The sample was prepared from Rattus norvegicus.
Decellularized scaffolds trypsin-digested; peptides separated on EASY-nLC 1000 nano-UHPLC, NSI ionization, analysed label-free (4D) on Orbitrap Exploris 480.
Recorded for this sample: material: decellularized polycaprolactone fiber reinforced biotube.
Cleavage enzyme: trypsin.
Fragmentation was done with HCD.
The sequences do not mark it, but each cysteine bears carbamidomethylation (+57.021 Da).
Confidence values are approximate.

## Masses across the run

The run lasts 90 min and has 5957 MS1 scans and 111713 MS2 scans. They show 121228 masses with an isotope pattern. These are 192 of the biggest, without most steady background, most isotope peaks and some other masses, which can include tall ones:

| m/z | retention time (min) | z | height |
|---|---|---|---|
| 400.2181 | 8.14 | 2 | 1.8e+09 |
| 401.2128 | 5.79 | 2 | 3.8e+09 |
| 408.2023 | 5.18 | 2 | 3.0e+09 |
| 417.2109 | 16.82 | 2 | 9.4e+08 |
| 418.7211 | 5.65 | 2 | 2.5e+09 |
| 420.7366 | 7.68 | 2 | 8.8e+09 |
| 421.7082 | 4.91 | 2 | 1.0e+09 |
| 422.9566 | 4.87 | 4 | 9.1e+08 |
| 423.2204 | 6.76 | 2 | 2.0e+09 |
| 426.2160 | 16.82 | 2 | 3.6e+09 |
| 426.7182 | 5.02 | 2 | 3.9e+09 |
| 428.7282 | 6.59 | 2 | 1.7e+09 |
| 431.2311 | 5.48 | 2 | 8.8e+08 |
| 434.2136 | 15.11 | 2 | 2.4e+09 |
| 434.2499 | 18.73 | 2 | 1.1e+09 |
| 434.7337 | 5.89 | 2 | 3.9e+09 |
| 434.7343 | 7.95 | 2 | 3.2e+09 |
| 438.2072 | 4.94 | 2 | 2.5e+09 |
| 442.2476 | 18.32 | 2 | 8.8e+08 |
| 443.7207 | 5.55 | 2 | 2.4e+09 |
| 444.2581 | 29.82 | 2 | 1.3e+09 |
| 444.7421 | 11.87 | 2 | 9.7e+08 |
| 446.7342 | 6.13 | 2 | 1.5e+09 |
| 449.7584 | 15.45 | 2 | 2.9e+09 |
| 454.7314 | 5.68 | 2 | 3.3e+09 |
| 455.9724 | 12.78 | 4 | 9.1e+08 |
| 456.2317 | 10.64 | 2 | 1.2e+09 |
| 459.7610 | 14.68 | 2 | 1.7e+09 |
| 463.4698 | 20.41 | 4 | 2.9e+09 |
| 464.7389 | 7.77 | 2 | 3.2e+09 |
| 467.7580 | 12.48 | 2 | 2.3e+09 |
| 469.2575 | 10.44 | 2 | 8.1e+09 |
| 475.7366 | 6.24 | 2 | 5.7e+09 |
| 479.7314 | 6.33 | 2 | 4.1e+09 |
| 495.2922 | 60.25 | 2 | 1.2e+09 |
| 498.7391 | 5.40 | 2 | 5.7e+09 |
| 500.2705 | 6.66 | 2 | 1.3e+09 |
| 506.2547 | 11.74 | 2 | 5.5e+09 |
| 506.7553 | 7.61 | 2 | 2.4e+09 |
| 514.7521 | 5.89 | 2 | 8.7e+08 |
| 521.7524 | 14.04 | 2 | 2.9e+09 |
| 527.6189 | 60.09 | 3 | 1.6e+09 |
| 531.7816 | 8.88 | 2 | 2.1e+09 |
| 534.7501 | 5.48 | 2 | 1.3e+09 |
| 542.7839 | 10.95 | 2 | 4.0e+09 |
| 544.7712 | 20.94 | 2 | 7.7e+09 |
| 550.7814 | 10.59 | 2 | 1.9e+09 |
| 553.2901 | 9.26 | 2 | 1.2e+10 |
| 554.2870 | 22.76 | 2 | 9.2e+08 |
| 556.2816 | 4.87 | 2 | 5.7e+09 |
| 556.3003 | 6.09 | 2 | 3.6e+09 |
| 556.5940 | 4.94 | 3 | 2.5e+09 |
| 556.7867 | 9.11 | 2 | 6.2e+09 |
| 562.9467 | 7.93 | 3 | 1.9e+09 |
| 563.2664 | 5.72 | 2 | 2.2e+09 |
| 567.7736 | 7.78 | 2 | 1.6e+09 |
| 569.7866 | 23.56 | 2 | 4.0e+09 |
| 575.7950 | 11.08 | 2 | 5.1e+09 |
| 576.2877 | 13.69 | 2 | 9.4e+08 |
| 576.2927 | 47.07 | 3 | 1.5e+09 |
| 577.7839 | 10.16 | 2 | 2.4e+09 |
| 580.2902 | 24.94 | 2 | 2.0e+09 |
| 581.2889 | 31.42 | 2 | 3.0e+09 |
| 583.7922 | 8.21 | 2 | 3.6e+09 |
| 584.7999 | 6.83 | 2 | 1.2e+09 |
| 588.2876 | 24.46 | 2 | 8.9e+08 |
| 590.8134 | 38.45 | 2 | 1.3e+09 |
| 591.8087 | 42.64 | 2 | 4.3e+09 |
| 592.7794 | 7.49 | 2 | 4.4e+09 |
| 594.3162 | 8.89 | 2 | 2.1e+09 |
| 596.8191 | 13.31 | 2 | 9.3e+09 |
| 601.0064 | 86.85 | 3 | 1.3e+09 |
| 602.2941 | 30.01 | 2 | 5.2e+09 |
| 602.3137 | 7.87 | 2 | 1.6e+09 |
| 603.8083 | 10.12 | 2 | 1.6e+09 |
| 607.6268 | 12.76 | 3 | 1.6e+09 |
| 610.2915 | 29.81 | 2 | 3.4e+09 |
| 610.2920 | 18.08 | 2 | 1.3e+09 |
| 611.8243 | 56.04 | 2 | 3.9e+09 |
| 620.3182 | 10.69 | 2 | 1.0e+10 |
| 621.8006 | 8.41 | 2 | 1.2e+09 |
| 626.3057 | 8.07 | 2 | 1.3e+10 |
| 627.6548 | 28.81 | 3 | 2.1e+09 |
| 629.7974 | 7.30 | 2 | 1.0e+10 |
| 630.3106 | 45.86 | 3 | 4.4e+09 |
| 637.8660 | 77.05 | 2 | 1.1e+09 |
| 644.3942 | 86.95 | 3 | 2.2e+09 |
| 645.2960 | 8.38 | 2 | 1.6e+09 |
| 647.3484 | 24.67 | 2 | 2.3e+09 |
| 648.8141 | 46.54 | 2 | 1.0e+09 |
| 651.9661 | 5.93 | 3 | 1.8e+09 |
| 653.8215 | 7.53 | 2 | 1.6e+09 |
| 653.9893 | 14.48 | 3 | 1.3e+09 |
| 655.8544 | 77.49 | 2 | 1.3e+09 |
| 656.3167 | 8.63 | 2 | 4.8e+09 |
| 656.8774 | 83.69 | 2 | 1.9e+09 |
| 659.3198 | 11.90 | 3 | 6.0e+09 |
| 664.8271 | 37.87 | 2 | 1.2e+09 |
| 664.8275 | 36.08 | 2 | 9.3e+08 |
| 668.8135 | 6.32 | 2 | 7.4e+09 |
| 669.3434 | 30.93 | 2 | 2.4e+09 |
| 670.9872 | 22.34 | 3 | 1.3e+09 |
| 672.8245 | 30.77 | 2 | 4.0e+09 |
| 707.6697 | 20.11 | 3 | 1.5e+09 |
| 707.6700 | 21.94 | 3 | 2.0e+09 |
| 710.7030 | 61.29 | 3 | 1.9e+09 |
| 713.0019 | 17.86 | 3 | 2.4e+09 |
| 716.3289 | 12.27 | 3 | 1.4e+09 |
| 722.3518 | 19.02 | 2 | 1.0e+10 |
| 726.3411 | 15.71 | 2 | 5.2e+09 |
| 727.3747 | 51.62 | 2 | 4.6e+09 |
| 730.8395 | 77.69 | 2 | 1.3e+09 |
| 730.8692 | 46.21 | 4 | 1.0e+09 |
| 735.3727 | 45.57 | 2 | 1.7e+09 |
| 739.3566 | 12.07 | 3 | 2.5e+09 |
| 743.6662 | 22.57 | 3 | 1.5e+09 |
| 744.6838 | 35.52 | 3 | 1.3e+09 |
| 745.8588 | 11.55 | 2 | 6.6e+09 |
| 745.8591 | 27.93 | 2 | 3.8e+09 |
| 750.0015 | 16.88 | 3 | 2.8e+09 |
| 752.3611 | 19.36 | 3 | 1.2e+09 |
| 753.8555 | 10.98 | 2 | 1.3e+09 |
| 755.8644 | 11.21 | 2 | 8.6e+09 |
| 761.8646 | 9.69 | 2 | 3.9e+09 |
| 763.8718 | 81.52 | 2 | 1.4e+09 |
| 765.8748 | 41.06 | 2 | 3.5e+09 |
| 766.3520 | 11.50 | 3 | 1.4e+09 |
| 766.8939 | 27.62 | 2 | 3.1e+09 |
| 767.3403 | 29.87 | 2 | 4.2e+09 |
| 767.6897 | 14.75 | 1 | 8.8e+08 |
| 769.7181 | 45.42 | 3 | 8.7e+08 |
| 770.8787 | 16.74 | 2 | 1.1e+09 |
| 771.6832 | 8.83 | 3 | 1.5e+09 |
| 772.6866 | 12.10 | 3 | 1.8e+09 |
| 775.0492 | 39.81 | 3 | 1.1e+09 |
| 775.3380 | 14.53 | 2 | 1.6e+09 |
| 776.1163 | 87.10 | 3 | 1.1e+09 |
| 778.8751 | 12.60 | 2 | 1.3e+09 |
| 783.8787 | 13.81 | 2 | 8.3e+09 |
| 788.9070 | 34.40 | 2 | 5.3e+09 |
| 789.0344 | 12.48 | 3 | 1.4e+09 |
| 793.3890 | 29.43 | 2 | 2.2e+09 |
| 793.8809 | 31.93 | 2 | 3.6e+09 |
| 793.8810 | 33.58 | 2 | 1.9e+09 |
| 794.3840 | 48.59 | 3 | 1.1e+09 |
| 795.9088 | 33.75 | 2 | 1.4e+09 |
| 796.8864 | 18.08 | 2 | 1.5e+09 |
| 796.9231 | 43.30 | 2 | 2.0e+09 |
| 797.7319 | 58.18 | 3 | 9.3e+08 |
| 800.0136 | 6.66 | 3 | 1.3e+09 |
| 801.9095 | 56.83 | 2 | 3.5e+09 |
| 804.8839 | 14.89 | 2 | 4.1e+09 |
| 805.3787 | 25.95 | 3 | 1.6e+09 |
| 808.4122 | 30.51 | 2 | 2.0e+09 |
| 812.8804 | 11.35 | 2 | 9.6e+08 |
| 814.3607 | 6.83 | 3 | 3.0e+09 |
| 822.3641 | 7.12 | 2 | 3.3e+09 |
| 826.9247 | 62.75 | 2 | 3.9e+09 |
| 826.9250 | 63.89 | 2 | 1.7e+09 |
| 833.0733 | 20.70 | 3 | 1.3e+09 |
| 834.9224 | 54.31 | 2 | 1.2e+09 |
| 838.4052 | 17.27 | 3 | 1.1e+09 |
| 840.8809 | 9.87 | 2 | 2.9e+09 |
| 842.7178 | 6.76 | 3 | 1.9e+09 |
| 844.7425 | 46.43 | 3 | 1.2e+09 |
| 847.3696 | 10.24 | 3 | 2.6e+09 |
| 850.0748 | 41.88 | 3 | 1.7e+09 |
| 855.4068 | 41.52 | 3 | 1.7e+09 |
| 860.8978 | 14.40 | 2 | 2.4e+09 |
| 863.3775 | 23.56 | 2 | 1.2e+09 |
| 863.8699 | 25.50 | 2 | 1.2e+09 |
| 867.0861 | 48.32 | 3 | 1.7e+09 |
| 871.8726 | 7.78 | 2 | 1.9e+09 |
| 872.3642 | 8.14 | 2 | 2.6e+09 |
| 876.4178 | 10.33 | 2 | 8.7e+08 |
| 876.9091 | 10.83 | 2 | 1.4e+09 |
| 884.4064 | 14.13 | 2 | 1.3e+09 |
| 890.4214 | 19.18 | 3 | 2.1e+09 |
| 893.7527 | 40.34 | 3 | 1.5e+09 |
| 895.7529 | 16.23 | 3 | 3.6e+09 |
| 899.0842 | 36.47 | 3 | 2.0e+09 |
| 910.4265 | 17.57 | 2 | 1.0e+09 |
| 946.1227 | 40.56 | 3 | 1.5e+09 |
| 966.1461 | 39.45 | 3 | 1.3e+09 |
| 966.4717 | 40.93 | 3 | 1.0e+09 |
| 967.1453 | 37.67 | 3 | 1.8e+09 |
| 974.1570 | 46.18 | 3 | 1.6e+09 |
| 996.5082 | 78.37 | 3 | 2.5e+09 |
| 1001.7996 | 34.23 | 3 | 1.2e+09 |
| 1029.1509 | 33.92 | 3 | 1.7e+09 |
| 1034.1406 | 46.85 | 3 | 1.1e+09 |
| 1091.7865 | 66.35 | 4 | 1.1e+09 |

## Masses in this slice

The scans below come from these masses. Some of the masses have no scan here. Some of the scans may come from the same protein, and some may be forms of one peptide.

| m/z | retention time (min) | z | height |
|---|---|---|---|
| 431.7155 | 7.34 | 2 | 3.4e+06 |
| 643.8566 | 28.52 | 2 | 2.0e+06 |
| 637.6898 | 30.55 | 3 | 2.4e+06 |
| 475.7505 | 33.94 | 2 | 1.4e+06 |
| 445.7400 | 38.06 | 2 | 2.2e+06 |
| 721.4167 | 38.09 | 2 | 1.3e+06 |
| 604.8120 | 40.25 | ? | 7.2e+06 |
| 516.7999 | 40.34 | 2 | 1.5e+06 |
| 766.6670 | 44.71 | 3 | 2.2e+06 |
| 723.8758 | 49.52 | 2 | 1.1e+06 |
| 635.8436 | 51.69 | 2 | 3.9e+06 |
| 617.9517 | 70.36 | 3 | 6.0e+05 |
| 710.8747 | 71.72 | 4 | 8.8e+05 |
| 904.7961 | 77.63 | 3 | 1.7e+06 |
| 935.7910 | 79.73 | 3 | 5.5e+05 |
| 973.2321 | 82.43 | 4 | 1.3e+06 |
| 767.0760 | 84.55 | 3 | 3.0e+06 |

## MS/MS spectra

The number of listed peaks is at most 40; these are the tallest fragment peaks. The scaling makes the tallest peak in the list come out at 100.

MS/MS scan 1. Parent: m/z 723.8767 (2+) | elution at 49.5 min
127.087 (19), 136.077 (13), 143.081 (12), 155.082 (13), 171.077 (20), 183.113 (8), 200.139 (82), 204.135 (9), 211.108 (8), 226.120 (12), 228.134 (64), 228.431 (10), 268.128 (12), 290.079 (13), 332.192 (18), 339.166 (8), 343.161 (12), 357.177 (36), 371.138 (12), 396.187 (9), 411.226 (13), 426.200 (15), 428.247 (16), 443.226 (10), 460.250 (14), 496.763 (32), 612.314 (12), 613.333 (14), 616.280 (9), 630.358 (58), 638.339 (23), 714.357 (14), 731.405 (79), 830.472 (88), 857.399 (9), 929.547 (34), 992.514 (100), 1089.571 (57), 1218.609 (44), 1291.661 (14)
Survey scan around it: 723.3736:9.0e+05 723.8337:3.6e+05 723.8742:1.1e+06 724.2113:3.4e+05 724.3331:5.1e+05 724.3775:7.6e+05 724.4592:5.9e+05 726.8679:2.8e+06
Peak annotations: y8 (830.47) | a2 (200.14) | y7 (731.41) | b2 (228.13) | y6 (630.36) | y10 (1089.57) | y11 (1218.61) | b3 (357.18) | y9 (929.55) | y3 (332.19) | y6-NH3 (613.33) | y4 (460.25) | int(EC) (290.08) | y4-NH3 (443.23) | b5 (616.28) | y2 (204.14) | b2-NH3 (211.11) | b3-H2O (339.17)
Suggested sequence: NLECVVTGLQQGK picked at isotope +1
Chance of being right: 0.99
Source protein: Titin (Ttn, A0A8I5ZUN3)

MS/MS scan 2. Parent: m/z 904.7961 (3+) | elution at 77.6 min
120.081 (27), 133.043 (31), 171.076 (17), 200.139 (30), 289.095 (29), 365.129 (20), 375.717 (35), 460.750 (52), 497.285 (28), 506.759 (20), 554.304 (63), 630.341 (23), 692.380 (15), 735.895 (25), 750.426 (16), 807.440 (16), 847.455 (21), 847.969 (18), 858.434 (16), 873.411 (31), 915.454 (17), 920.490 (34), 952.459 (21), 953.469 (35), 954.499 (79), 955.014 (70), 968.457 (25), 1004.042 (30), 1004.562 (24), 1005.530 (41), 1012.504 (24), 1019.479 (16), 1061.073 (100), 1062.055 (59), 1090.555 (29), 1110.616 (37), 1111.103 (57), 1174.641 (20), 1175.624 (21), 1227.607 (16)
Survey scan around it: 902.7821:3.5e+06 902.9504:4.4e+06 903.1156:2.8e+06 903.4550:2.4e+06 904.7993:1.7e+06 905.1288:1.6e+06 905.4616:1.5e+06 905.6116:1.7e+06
Peak annotations: y20^2+ (1061.07) | y18^2+ (954.50) | y21^2+ (1110.62) | immonium C(cam) (133.04) | y19^2+ (1004.04) | immonium F (120.08) | y16^2+ (847.46) | b3 (365.13) | y22^2+ (1174.64) | b9 (1019.48) | y13^2+ (692.38)
Suggested sequence: GFCQVNVVDRPGPPVGPVVFDEVTK
Chance of being right: 0.90
Source protein: Titin (Ttn, A0A8I5ZUN3)

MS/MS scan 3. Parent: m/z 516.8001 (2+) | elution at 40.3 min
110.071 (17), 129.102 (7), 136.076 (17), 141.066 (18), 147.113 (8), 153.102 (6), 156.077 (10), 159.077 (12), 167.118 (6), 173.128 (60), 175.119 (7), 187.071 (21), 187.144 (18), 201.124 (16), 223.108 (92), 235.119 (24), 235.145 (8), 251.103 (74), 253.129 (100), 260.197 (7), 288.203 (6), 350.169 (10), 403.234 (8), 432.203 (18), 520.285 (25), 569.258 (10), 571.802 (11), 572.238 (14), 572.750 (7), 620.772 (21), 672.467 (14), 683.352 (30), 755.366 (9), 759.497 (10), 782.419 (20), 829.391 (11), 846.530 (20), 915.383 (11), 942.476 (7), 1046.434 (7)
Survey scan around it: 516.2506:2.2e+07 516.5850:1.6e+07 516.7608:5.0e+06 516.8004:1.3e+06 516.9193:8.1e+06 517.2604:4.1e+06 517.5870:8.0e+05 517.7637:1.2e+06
Peak annotations: b2 (187.07) | y8 (846.53) | y6 (672.47) | a2 (159.08) | y7 (759.50) | y1 (147.11) | y1-H2O (129.10) | y2 (260.20)
Suggested sequence: ADSSSVLIIK
Chance of being right: 0.90
Source protein: Titin (Ttn, A0A8I5ZUN3)
Likely co-fragmented peptide: TVTIENHPHLPPPPMCSVHPCR, charge 5, m/z 516.05; its peaks: y1 (175.12) | b2 (201.12) | y3 (432.20) | y4 (569.26) | y6 (755.37) | y8 (1046.43)

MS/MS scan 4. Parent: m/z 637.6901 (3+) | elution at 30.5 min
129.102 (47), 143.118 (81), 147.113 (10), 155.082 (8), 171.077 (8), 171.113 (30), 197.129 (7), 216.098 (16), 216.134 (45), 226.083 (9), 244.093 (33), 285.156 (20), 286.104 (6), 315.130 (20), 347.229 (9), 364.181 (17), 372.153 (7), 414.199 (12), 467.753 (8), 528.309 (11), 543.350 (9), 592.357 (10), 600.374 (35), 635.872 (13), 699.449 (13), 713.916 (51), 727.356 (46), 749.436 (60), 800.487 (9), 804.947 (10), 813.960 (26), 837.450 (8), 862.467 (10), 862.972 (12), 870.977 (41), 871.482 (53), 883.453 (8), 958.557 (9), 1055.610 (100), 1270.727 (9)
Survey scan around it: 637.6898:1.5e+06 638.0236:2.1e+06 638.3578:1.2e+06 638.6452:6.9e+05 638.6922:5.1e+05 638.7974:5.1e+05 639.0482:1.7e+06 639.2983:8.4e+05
Peak annotations: y11 (1055.61) | a2 (143.12) | y16^2+ (749.44) | y18^2+ isotope (871.48) | y15^2+ (713.92) | y1-H2O (129.10) | int(SK) (216.13) | y18^2+ (870.98) | y6 (600.37) | int(NE) (244.09) | b2 (171.11) | y17^2+ (813.96) | b3 (285.16) | int(NEA) (315.13) | int(NE-CO) (216.10) | y13^2+ (635.87) | b4 (414.20) | y18-NH3^2+ isotope (862.97) | y11^2+ (528.31) | y17-H2O^2+ (804.95) | y12^2+ (592.36) | y18-NH3^2+ (862.47) | y1 (147.11) | int(NE-H2O) (226.08) | y3 (347.23) | y10 (958.56) | y8 (800.49) | y13 (1270.73) | y5 (543.35) | int(GP) (155.08) | int(NEAG) (372.15) | int(PV) (197.13)
Suggested sequence: AVNEAGVSKPSATVGPVTVK
Chance of being right: 0.99
Source protein: Titin (Ttn, A0A8I5ZUN3)

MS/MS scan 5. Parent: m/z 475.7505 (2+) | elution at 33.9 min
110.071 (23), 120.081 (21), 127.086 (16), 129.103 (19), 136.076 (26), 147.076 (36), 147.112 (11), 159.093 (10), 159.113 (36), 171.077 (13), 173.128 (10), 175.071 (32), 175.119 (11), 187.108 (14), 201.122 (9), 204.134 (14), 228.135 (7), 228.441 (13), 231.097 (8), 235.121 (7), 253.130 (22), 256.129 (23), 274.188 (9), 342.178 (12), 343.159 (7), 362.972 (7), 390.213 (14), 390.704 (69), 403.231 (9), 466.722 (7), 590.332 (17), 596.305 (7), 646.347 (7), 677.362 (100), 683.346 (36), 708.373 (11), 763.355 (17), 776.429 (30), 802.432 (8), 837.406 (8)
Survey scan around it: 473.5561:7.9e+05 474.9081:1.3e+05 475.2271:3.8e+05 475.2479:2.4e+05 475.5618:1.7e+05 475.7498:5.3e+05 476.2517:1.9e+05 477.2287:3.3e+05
Peak annotations: y6 (677.36) | a2 (147.08) | b2 (175.07) | y7 (776.43) | b3-H2O (256.13) | y1-H2O (129.10) | y5 (590.33) | y3 (390.21) | y2-NH3 (187.11) | y2 (204.13) | y1 (147.11) | immonium W (159.09) | int(SL-CO) (173.13) | int(SL) (201.12) | b4-H2O (343.16)
Suggested sequence: SSVSLSWGK
Chance of being right: 0.99
Source protein: Titin (Ttn, A0A8I5ZUN3)

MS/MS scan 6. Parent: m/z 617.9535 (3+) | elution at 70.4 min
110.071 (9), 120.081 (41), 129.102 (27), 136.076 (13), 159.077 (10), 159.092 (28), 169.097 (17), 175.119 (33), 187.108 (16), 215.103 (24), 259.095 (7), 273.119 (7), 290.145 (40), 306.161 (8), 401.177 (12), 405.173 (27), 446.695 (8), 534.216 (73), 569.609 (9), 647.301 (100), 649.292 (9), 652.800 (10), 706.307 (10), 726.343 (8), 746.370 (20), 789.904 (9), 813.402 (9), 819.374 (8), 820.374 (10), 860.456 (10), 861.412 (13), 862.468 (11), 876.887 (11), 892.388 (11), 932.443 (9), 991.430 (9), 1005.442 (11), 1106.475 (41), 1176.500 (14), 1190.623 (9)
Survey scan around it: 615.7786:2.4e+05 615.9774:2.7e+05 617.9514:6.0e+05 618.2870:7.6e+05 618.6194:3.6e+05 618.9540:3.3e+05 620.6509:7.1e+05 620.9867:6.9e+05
Peak annotations: y5 (647.30) | y4 (534.22) | b9 (1106.48) | immonium F (120.08) | y2 (290.15) | y1 (175.12) | immonium W (159.09) | y3 (405.17) | b2 (215.10) | y6 (746.37) | a2 (187.11) | y10 (1176.50) | b3 (401.18) | y14^2+ (876.89) | y11^2+ (652.80) | y8 (932.44) | y12^2+ (726.34) | y13^2+ (819.37) | y4-NH3^2+ (259.10) | y2-NH3 (273.12)
Suggested sequence: VDWFKDEADVLEDDR
Chance of being right: 0.99
Source protein: Titin (Ttn, A0A8I5ZUN3)

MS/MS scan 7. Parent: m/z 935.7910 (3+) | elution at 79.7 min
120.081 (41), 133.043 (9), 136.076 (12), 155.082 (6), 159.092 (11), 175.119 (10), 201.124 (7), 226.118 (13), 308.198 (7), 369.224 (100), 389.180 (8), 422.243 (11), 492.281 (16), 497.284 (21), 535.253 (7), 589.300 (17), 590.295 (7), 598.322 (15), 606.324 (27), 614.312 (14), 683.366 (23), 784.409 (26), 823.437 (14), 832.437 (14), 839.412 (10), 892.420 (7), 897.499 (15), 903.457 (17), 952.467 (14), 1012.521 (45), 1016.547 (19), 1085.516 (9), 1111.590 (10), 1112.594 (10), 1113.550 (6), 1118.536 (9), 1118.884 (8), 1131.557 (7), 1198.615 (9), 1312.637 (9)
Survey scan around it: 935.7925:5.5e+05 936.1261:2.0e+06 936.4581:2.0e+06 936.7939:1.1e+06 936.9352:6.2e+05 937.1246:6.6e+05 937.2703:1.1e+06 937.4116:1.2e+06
Peak annotations: y3 (369.22) | y8 (1012.52) | b6 (606.32) | y6 (784.41) | y5 (683.37) | y4 (497.28) | b10 (1016.55) | b9 (903.46) | b6-NH3 (589.30) | b5 (492.28) | y7 (897.50) | int(QP) (226.12) | immonium W (159.09) | int(PPIN) (422.24) | y9 isotope (1112.59) | y1 (175.12) | y9 (1111.59) | y10 (1198.62) | immonium C(cam) (133.04) | b11 (1131.56) | int(PPI) (308.20) | b11-H2O (1113.55)
Suggested sequence: PSPPINPEAIDTTCNSVDLTWQPPR
Chance of being right: 0.99
Source protein: Titin (Ttn, A0A8I5ZUN3)

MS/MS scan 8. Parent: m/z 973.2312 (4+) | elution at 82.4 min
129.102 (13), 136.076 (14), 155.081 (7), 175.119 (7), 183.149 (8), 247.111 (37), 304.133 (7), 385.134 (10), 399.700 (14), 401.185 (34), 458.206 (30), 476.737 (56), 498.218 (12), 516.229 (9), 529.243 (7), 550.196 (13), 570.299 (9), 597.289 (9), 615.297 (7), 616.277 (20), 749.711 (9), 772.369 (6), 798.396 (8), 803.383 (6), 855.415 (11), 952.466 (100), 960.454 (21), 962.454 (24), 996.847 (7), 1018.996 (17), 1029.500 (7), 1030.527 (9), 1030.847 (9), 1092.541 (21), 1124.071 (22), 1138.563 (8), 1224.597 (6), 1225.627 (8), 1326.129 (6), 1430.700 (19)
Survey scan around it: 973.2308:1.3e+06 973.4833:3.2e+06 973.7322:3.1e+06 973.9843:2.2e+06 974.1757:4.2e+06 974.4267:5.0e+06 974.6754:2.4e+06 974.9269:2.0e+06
Peak annotations: y16^2+ (962.45) | y19^2+ (1124.07) | y8 (960.45) | y29^3+ (1092.54) | y26^2+ (1430.70) | y17^2+ (1019.00) | immonium Y (136.08) | b5-H2O (498.22) | b4-H2O (385.13) | y19^3+ (749.71) | b9 (1030.53) | b6-H2O (597.29) | b5 (516.23) | b6 (615.30) | y1 (175.12) | y22^2+ (1224.60)
Suggested sequence: ESADLVWTKPLSDGGSPILGYVVECQKPGTTQWDR
Chance of being right: 0.90
Source protein: Titin (Ttn, A0A8I5ZUN3)

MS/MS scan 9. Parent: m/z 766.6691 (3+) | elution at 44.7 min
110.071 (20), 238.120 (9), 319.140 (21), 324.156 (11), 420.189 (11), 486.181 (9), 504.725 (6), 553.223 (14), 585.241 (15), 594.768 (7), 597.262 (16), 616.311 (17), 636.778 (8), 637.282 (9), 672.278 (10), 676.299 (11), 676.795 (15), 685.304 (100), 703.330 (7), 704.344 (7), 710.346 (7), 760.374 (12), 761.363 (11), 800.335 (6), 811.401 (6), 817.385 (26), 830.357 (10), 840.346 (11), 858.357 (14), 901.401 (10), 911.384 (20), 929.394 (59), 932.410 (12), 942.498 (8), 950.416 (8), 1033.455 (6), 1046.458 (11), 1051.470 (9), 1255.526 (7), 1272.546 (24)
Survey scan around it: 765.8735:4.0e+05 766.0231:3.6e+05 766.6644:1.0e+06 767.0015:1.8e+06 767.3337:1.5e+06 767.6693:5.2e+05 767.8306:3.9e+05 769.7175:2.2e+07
Peak annotations: y13^2+ (685.30) | b8 (929.39) | y8 (817.39) | y12 (1272.55) | y2 (319.14) | immonium H (110.07) | b8-H2O (911.38) | y5 (616.31) | y13-NH3^2+ (676.80) | b5 (585.24) | b7 (858.36) | int(PPEND) (553.22) | y9 (932.41) | y3 (420.19) | int(PPE) (324.16) | y13-H2O^2+ (676.30) | b7-H2O (840.35) | y10 (1046.46) | a8 (901.40) | a7 (830.36) | b6 (672.28) | y12^2+ isotope (637.28) | b4 (486.18) | y12^2+ (636.78) | y12-NH3 (1255.53) | b9-H2O^2+ (504.73)
Suggested sequence: TSCHVSWAPPENDGGSPVTHY
Chance of being right: 0.99
Source protein: Titin (Ttn, A0A8I5ZUN3)

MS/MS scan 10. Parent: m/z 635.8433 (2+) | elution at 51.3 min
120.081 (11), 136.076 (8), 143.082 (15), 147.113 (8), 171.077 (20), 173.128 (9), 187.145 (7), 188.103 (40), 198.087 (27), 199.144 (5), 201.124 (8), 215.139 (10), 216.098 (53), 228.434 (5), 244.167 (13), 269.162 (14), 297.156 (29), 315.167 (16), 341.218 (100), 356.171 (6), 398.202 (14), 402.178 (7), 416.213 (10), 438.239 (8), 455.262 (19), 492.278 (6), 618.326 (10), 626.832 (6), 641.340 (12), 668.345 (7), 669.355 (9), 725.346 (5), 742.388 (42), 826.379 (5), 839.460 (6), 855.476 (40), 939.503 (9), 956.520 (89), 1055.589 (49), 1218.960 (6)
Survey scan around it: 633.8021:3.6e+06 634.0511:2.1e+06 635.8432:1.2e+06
Peak annotations: y3 (341.22) | y8 (956.52) | b2 (216.10) | y9 (1055.59) | y6 (742.39) | y7 (855.48) | a2 (188.10) | b3-H2O (297.16) | b2-H2O (198.09) | y4 (455.26) | b3 (315.17) | b4-H2O (398.20) | y2 (244.17) | y5 (641.34) | int(TL) (215.14) | b4 (416.21) | int(TV-CO) (173.13) | y1 (147.11) | y4-NH3 (438.24) | int(TV) (201.12) | int(TL-CO) (187.15) | int(TWN) (402.18) | prec-H2O^2+ (626.83)
Suggested sequence: NTVTLTWNPPK
Chance of being right: 0.99
Source protein: Titin (Ttn, A0A8I5ZUN3)

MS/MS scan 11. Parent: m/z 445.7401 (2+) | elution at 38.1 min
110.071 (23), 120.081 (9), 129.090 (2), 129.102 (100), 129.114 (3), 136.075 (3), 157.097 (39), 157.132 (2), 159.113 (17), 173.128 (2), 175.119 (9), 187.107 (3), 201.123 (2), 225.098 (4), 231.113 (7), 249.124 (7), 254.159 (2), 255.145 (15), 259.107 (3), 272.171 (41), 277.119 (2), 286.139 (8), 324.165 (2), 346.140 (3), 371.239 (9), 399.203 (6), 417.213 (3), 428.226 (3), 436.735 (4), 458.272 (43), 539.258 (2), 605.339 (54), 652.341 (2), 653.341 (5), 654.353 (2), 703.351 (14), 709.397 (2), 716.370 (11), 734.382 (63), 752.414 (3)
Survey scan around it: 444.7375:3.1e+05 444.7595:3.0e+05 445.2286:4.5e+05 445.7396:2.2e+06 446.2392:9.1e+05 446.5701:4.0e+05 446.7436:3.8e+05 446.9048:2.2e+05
Peak annotations: a2 (129.10) | y6 (734.38) | y5 (605.34) | y4 (458.27) | y2 (272.17) | b2 (157.10) | int(SV-CO) (159.11) | y2-NH3 (255.15) | immonium F (120.08) | y1 (175.12) | y3 (371.24) | b3 (286.14) | int(EF-CO) (249.12) | prec-H2O^2+ (436.74) | int(EF-H2O) (259.11) | immonium R (129.11) | int(SV) (187.11) | int(EF) (277.12) | y2-H2O (254.16)
Suggested sequence: GVEFSVPR
Chance of being right: 0.99
Source protein: Titin (Ttn, A0A8I5ZUN3)

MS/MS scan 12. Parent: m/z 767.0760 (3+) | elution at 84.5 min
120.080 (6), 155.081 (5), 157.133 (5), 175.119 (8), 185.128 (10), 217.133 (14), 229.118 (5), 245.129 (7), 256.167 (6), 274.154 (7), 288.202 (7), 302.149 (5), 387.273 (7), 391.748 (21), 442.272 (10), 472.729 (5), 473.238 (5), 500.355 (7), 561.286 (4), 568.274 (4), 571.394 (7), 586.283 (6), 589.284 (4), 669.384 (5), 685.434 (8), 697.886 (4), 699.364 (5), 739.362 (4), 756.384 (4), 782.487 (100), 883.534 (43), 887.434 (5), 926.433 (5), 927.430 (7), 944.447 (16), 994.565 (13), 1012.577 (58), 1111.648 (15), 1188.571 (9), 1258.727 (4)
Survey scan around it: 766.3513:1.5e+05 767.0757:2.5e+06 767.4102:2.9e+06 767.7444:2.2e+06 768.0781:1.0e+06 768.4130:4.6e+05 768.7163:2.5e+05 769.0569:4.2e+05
Peak annotations: y7 (782.49) | y9 (1012.58) | y8 (883.53) | y7^2+ (391.75) | b10 (944.45) | y10 (1111.65) | int(PF-CO) (217.13) | y9-H2O (994.57) | b2 (185.13) | y8^2+ (442.27) | b12 (1188.57) | y6 (685.43) | y1 (175.12) | y2 (288.20) | int(PF) (245.13) | y5 (571.39) | b10-NH3 (927.43) | y3 (387.27) | y4 (500.36) | b6 (586.28) | immonium F (120.08) | b3 (256.17) | int(GP) (155.08) | int(GPF) (302.15) | int(VE) (229.12) | b7 (699.36) | b9 (887.43) | y12-H2O^2+ (669.38) | int(PFVE) (473.24) | a2 (157.13) | b10-H2O (926.43) | y11 (1258.73) | b6-H2O (568.27) | y13-H2O^2+ (697.89) | b8 (756.38) | b8-NH3 (739.36)
Suggested sequence: IAAENSIGMGPFVETPNALVIR
Chance of being right: 0.99
Source protein: Titin (Ttn, A0A8I5ZUN3)

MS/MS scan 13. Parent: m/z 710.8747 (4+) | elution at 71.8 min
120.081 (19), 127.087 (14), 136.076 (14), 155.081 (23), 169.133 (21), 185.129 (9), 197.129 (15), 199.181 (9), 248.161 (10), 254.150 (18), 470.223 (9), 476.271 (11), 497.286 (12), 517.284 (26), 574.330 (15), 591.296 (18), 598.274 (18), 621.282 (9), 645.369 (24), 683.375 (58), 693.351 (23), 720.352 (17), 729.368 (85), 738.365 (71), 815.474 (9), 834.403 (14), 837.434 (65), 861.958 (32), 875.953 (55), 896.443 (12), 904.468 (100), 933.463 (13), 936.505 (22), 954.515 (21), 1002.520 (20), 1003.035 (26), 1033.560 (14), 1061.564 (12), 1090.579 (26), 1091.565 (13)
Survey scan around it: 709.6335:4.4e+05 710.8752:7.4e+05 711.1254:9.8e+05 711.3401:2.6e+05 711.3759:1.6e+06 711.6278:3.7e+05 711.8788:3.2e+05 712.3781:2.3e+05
Peak annotations: b17^2+ (904.47) | b13^2+ (729.37) | y6 (738.37) | y7 (837.43) | y13-H2O^2+ (683.38) | b16^2+ (875.95) | y9^2+ (517.28) | y10 (1090.58) | int(PG) (155.08) | y8 (936.51) | int(PV-CO) (169.13) | y18^2+ (954.52) | b19^2+ (1002.52) | immonium F (120.08) | y5 (591.30) | int(PVG) (254.15) | b6 (720.35) | int(PV) (197.13) | y9 (1033.56) | b7 (834.40) | int(PG-CO) (127.09) | b8 (933.46) | y4 (476.27) | y2 (248.16) | b5 (621.28)
Suggested sequence: KGFCQVNVVDRPGPPVGPVVFDEVTK
Chance of being right: 0.99
Source protein: Titin (Ttn, A0A8I5ZUN3)

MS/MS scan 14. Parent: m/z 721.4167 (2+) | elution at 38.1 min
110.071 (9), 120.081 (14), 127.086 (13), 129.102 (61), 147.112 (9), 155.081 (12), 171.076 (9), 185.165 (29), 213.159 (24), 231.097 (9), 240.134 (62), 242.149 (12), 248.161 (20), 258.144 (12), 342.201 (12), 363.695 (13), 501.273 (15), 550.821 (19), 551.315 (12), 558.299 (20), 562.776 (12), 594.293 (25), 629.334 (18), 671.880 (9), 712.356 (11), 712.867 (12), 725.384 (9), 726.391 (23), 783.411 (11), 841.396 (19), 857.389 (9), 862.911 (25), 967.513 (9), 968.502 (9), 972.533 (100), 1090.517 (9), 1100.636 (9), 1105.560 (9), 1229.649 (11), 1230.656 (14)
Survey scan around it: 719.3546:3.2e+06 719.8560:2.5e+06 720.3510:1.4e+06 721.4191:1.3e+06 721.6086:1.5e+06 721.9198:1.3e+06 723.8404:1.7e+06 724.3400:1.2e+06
Peak annotations: y9 (972.53) | y1-H2O (129.10) | a2 (185.17) | b2 (213.16) | y2 (248.16) | y10^2+ (550.82) | y11 isotope (1230.66) | b3 (342.20) | y11 (1229.65) | b7 (783.41) | y10 (1100.64) | y12^2+ (671.88) | y1 (147.11)
Suggested sequence: VIEKPTDALNITK
Chance of being right: 0.99
Source protein: Titin (Ttn, A0A8I5ZUN3)

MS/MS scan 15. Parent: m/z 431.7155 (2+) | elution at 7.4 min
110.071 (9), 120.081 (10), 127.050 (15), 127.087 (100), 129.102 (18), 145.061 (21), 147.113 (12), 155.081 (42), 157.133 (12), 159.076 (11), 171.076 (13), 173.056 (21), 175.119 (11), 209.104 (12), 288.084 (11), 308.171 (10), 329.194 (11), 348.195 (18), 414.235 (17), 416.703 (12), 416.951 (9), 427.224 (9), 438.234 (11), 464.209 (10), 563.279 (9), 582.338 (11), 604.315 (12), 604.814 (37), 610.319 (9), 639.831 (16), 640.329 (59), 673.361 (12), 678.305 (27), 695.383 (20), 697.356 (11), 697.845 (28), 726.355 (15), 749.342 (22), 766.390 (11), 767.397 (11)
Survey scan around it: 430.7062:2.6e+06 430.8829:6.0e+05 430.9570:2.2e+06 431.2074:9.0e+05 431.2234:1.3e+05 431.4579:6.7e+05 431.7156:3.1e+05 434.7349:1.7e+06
Peak annotations: y6 (678.31) | y7 (749.34) | a2 (157.13) | y1 (175.12) | y4 (464.21) | y5 (563.28)
Suggested sequence: IADVSSDR
Chance of being right: 0.90
Source protein: Titin (Ttn, A0A8I5ZUN3)

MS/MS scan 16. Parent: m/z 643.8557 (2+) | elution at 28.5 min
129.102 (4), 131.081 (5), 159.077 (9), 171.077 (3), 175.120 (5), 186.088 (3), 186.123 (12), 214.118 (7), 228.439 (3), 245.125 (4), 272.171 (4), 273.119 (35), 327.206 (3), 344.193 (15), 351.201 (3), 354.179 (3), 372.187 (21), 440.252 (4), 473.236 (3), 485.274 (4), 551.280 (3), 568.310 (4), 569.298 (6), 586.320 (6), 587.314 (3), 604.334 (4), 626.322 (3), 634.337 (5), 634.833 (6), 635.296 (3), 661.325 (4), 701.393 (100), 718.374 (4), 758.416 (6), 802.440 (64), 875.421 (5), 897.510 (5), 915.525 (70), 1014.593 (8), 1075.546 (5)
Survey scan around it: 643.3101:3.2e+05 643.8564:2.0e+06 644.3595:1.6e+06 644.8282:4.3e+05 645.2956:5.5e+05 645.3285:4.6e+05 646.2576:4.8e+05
Peak annotations: y7 (701.39) | y9 (915.53) | y8 (802.44) | b3 (273.12) | b4 (372.19) | a4 (344.19) | int(NV-CO) (186.12) | b2 (159.08) | y10 (1014.59) | int(NV) (214.12) | b6 (586.32) | b6-NH3 (569.30) | y1 (175.12) | y9-H2O (897.51) | a2 (131.08) | b5 (485.27) | a3 (245.13) | y6 (604.33) | b6-H2O (568.31) | b4-H2O (354.18) | y6-NH3 (587.31) | int(AN) (186.09) | y7^2+ (351.20)
Suggested sequence: SANVLTPGATVTR
Chance of being right: 0.99
Source protein: Titin (Ttn, A0A8I5ZUN3)

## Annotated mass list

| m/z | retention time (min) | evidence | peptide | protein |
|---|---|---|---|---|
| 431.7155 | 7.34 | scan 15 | IADVSSDR | Ttn |
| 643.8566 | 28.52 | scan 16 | SANVLTPGATVTR | Ttn |
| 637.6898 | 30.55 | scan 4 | AVNEAGVSKPSATVGPVTVK | Ttn |
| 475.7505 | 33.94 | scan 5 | SSVSLSWGK | Ttn |
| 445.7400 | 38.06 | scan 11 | GVEFSVPR | Ttn |
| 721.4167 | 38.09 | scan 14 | VIEKPTDALNITK | Ttn |
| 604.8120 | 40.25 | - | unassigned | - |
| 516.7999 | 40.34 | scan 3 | ADSSSVLIIK | Ttn |
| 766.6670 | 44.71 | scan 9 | TSCHVSWAPPENDGGSPVTHY | Ttn |
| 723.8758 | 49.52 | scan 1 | NLECVVTGLQQGK picked at isotope +1 | Ttn |
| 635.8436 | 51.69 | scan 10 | NTVTLTWNPPK | Ttn |
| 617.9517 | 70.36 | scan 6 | VDWFKDEADVLEDDR | Ttn |
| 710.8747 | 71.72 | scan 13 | KGFCQVNVVDRPGPPVGPVVFDEVTK | Ttn |
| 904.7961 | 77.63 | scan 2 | GFCQVNVVDRPGPPVGPVVFDEVTK | Ttn |
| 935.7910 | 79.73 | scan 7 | PSPPINPEAIDTTCNSVDLTWQPPR | Ttn |
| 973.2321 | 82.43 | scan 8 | ESADLVWTKPLSDGGSPILGYVVECQKPGTTQWDR | Ttn |
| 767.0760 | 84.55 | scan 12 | IAAENSIGMGPFVETPNALVIR | Ttn |

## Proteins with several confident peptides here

- Scans 1, 2, 3, 4, 5, 6, 7, 8, 9, 10, 11, 12, 13, 14, 15 and 16: 16 peptides of Titin (Ttn, A0A8I5ZUN3). These scans cover residues 15763-15775, 15985-15992, 16418-16437, 17015-17036, 17056-17066, 17175-17189, 17226-17251, 17438-17462, 17789-17801, 18143-18177, 18630-18637, 18672-18684, 19038-19058, 19275-19284 and 19928-19936 of its 33800 residues.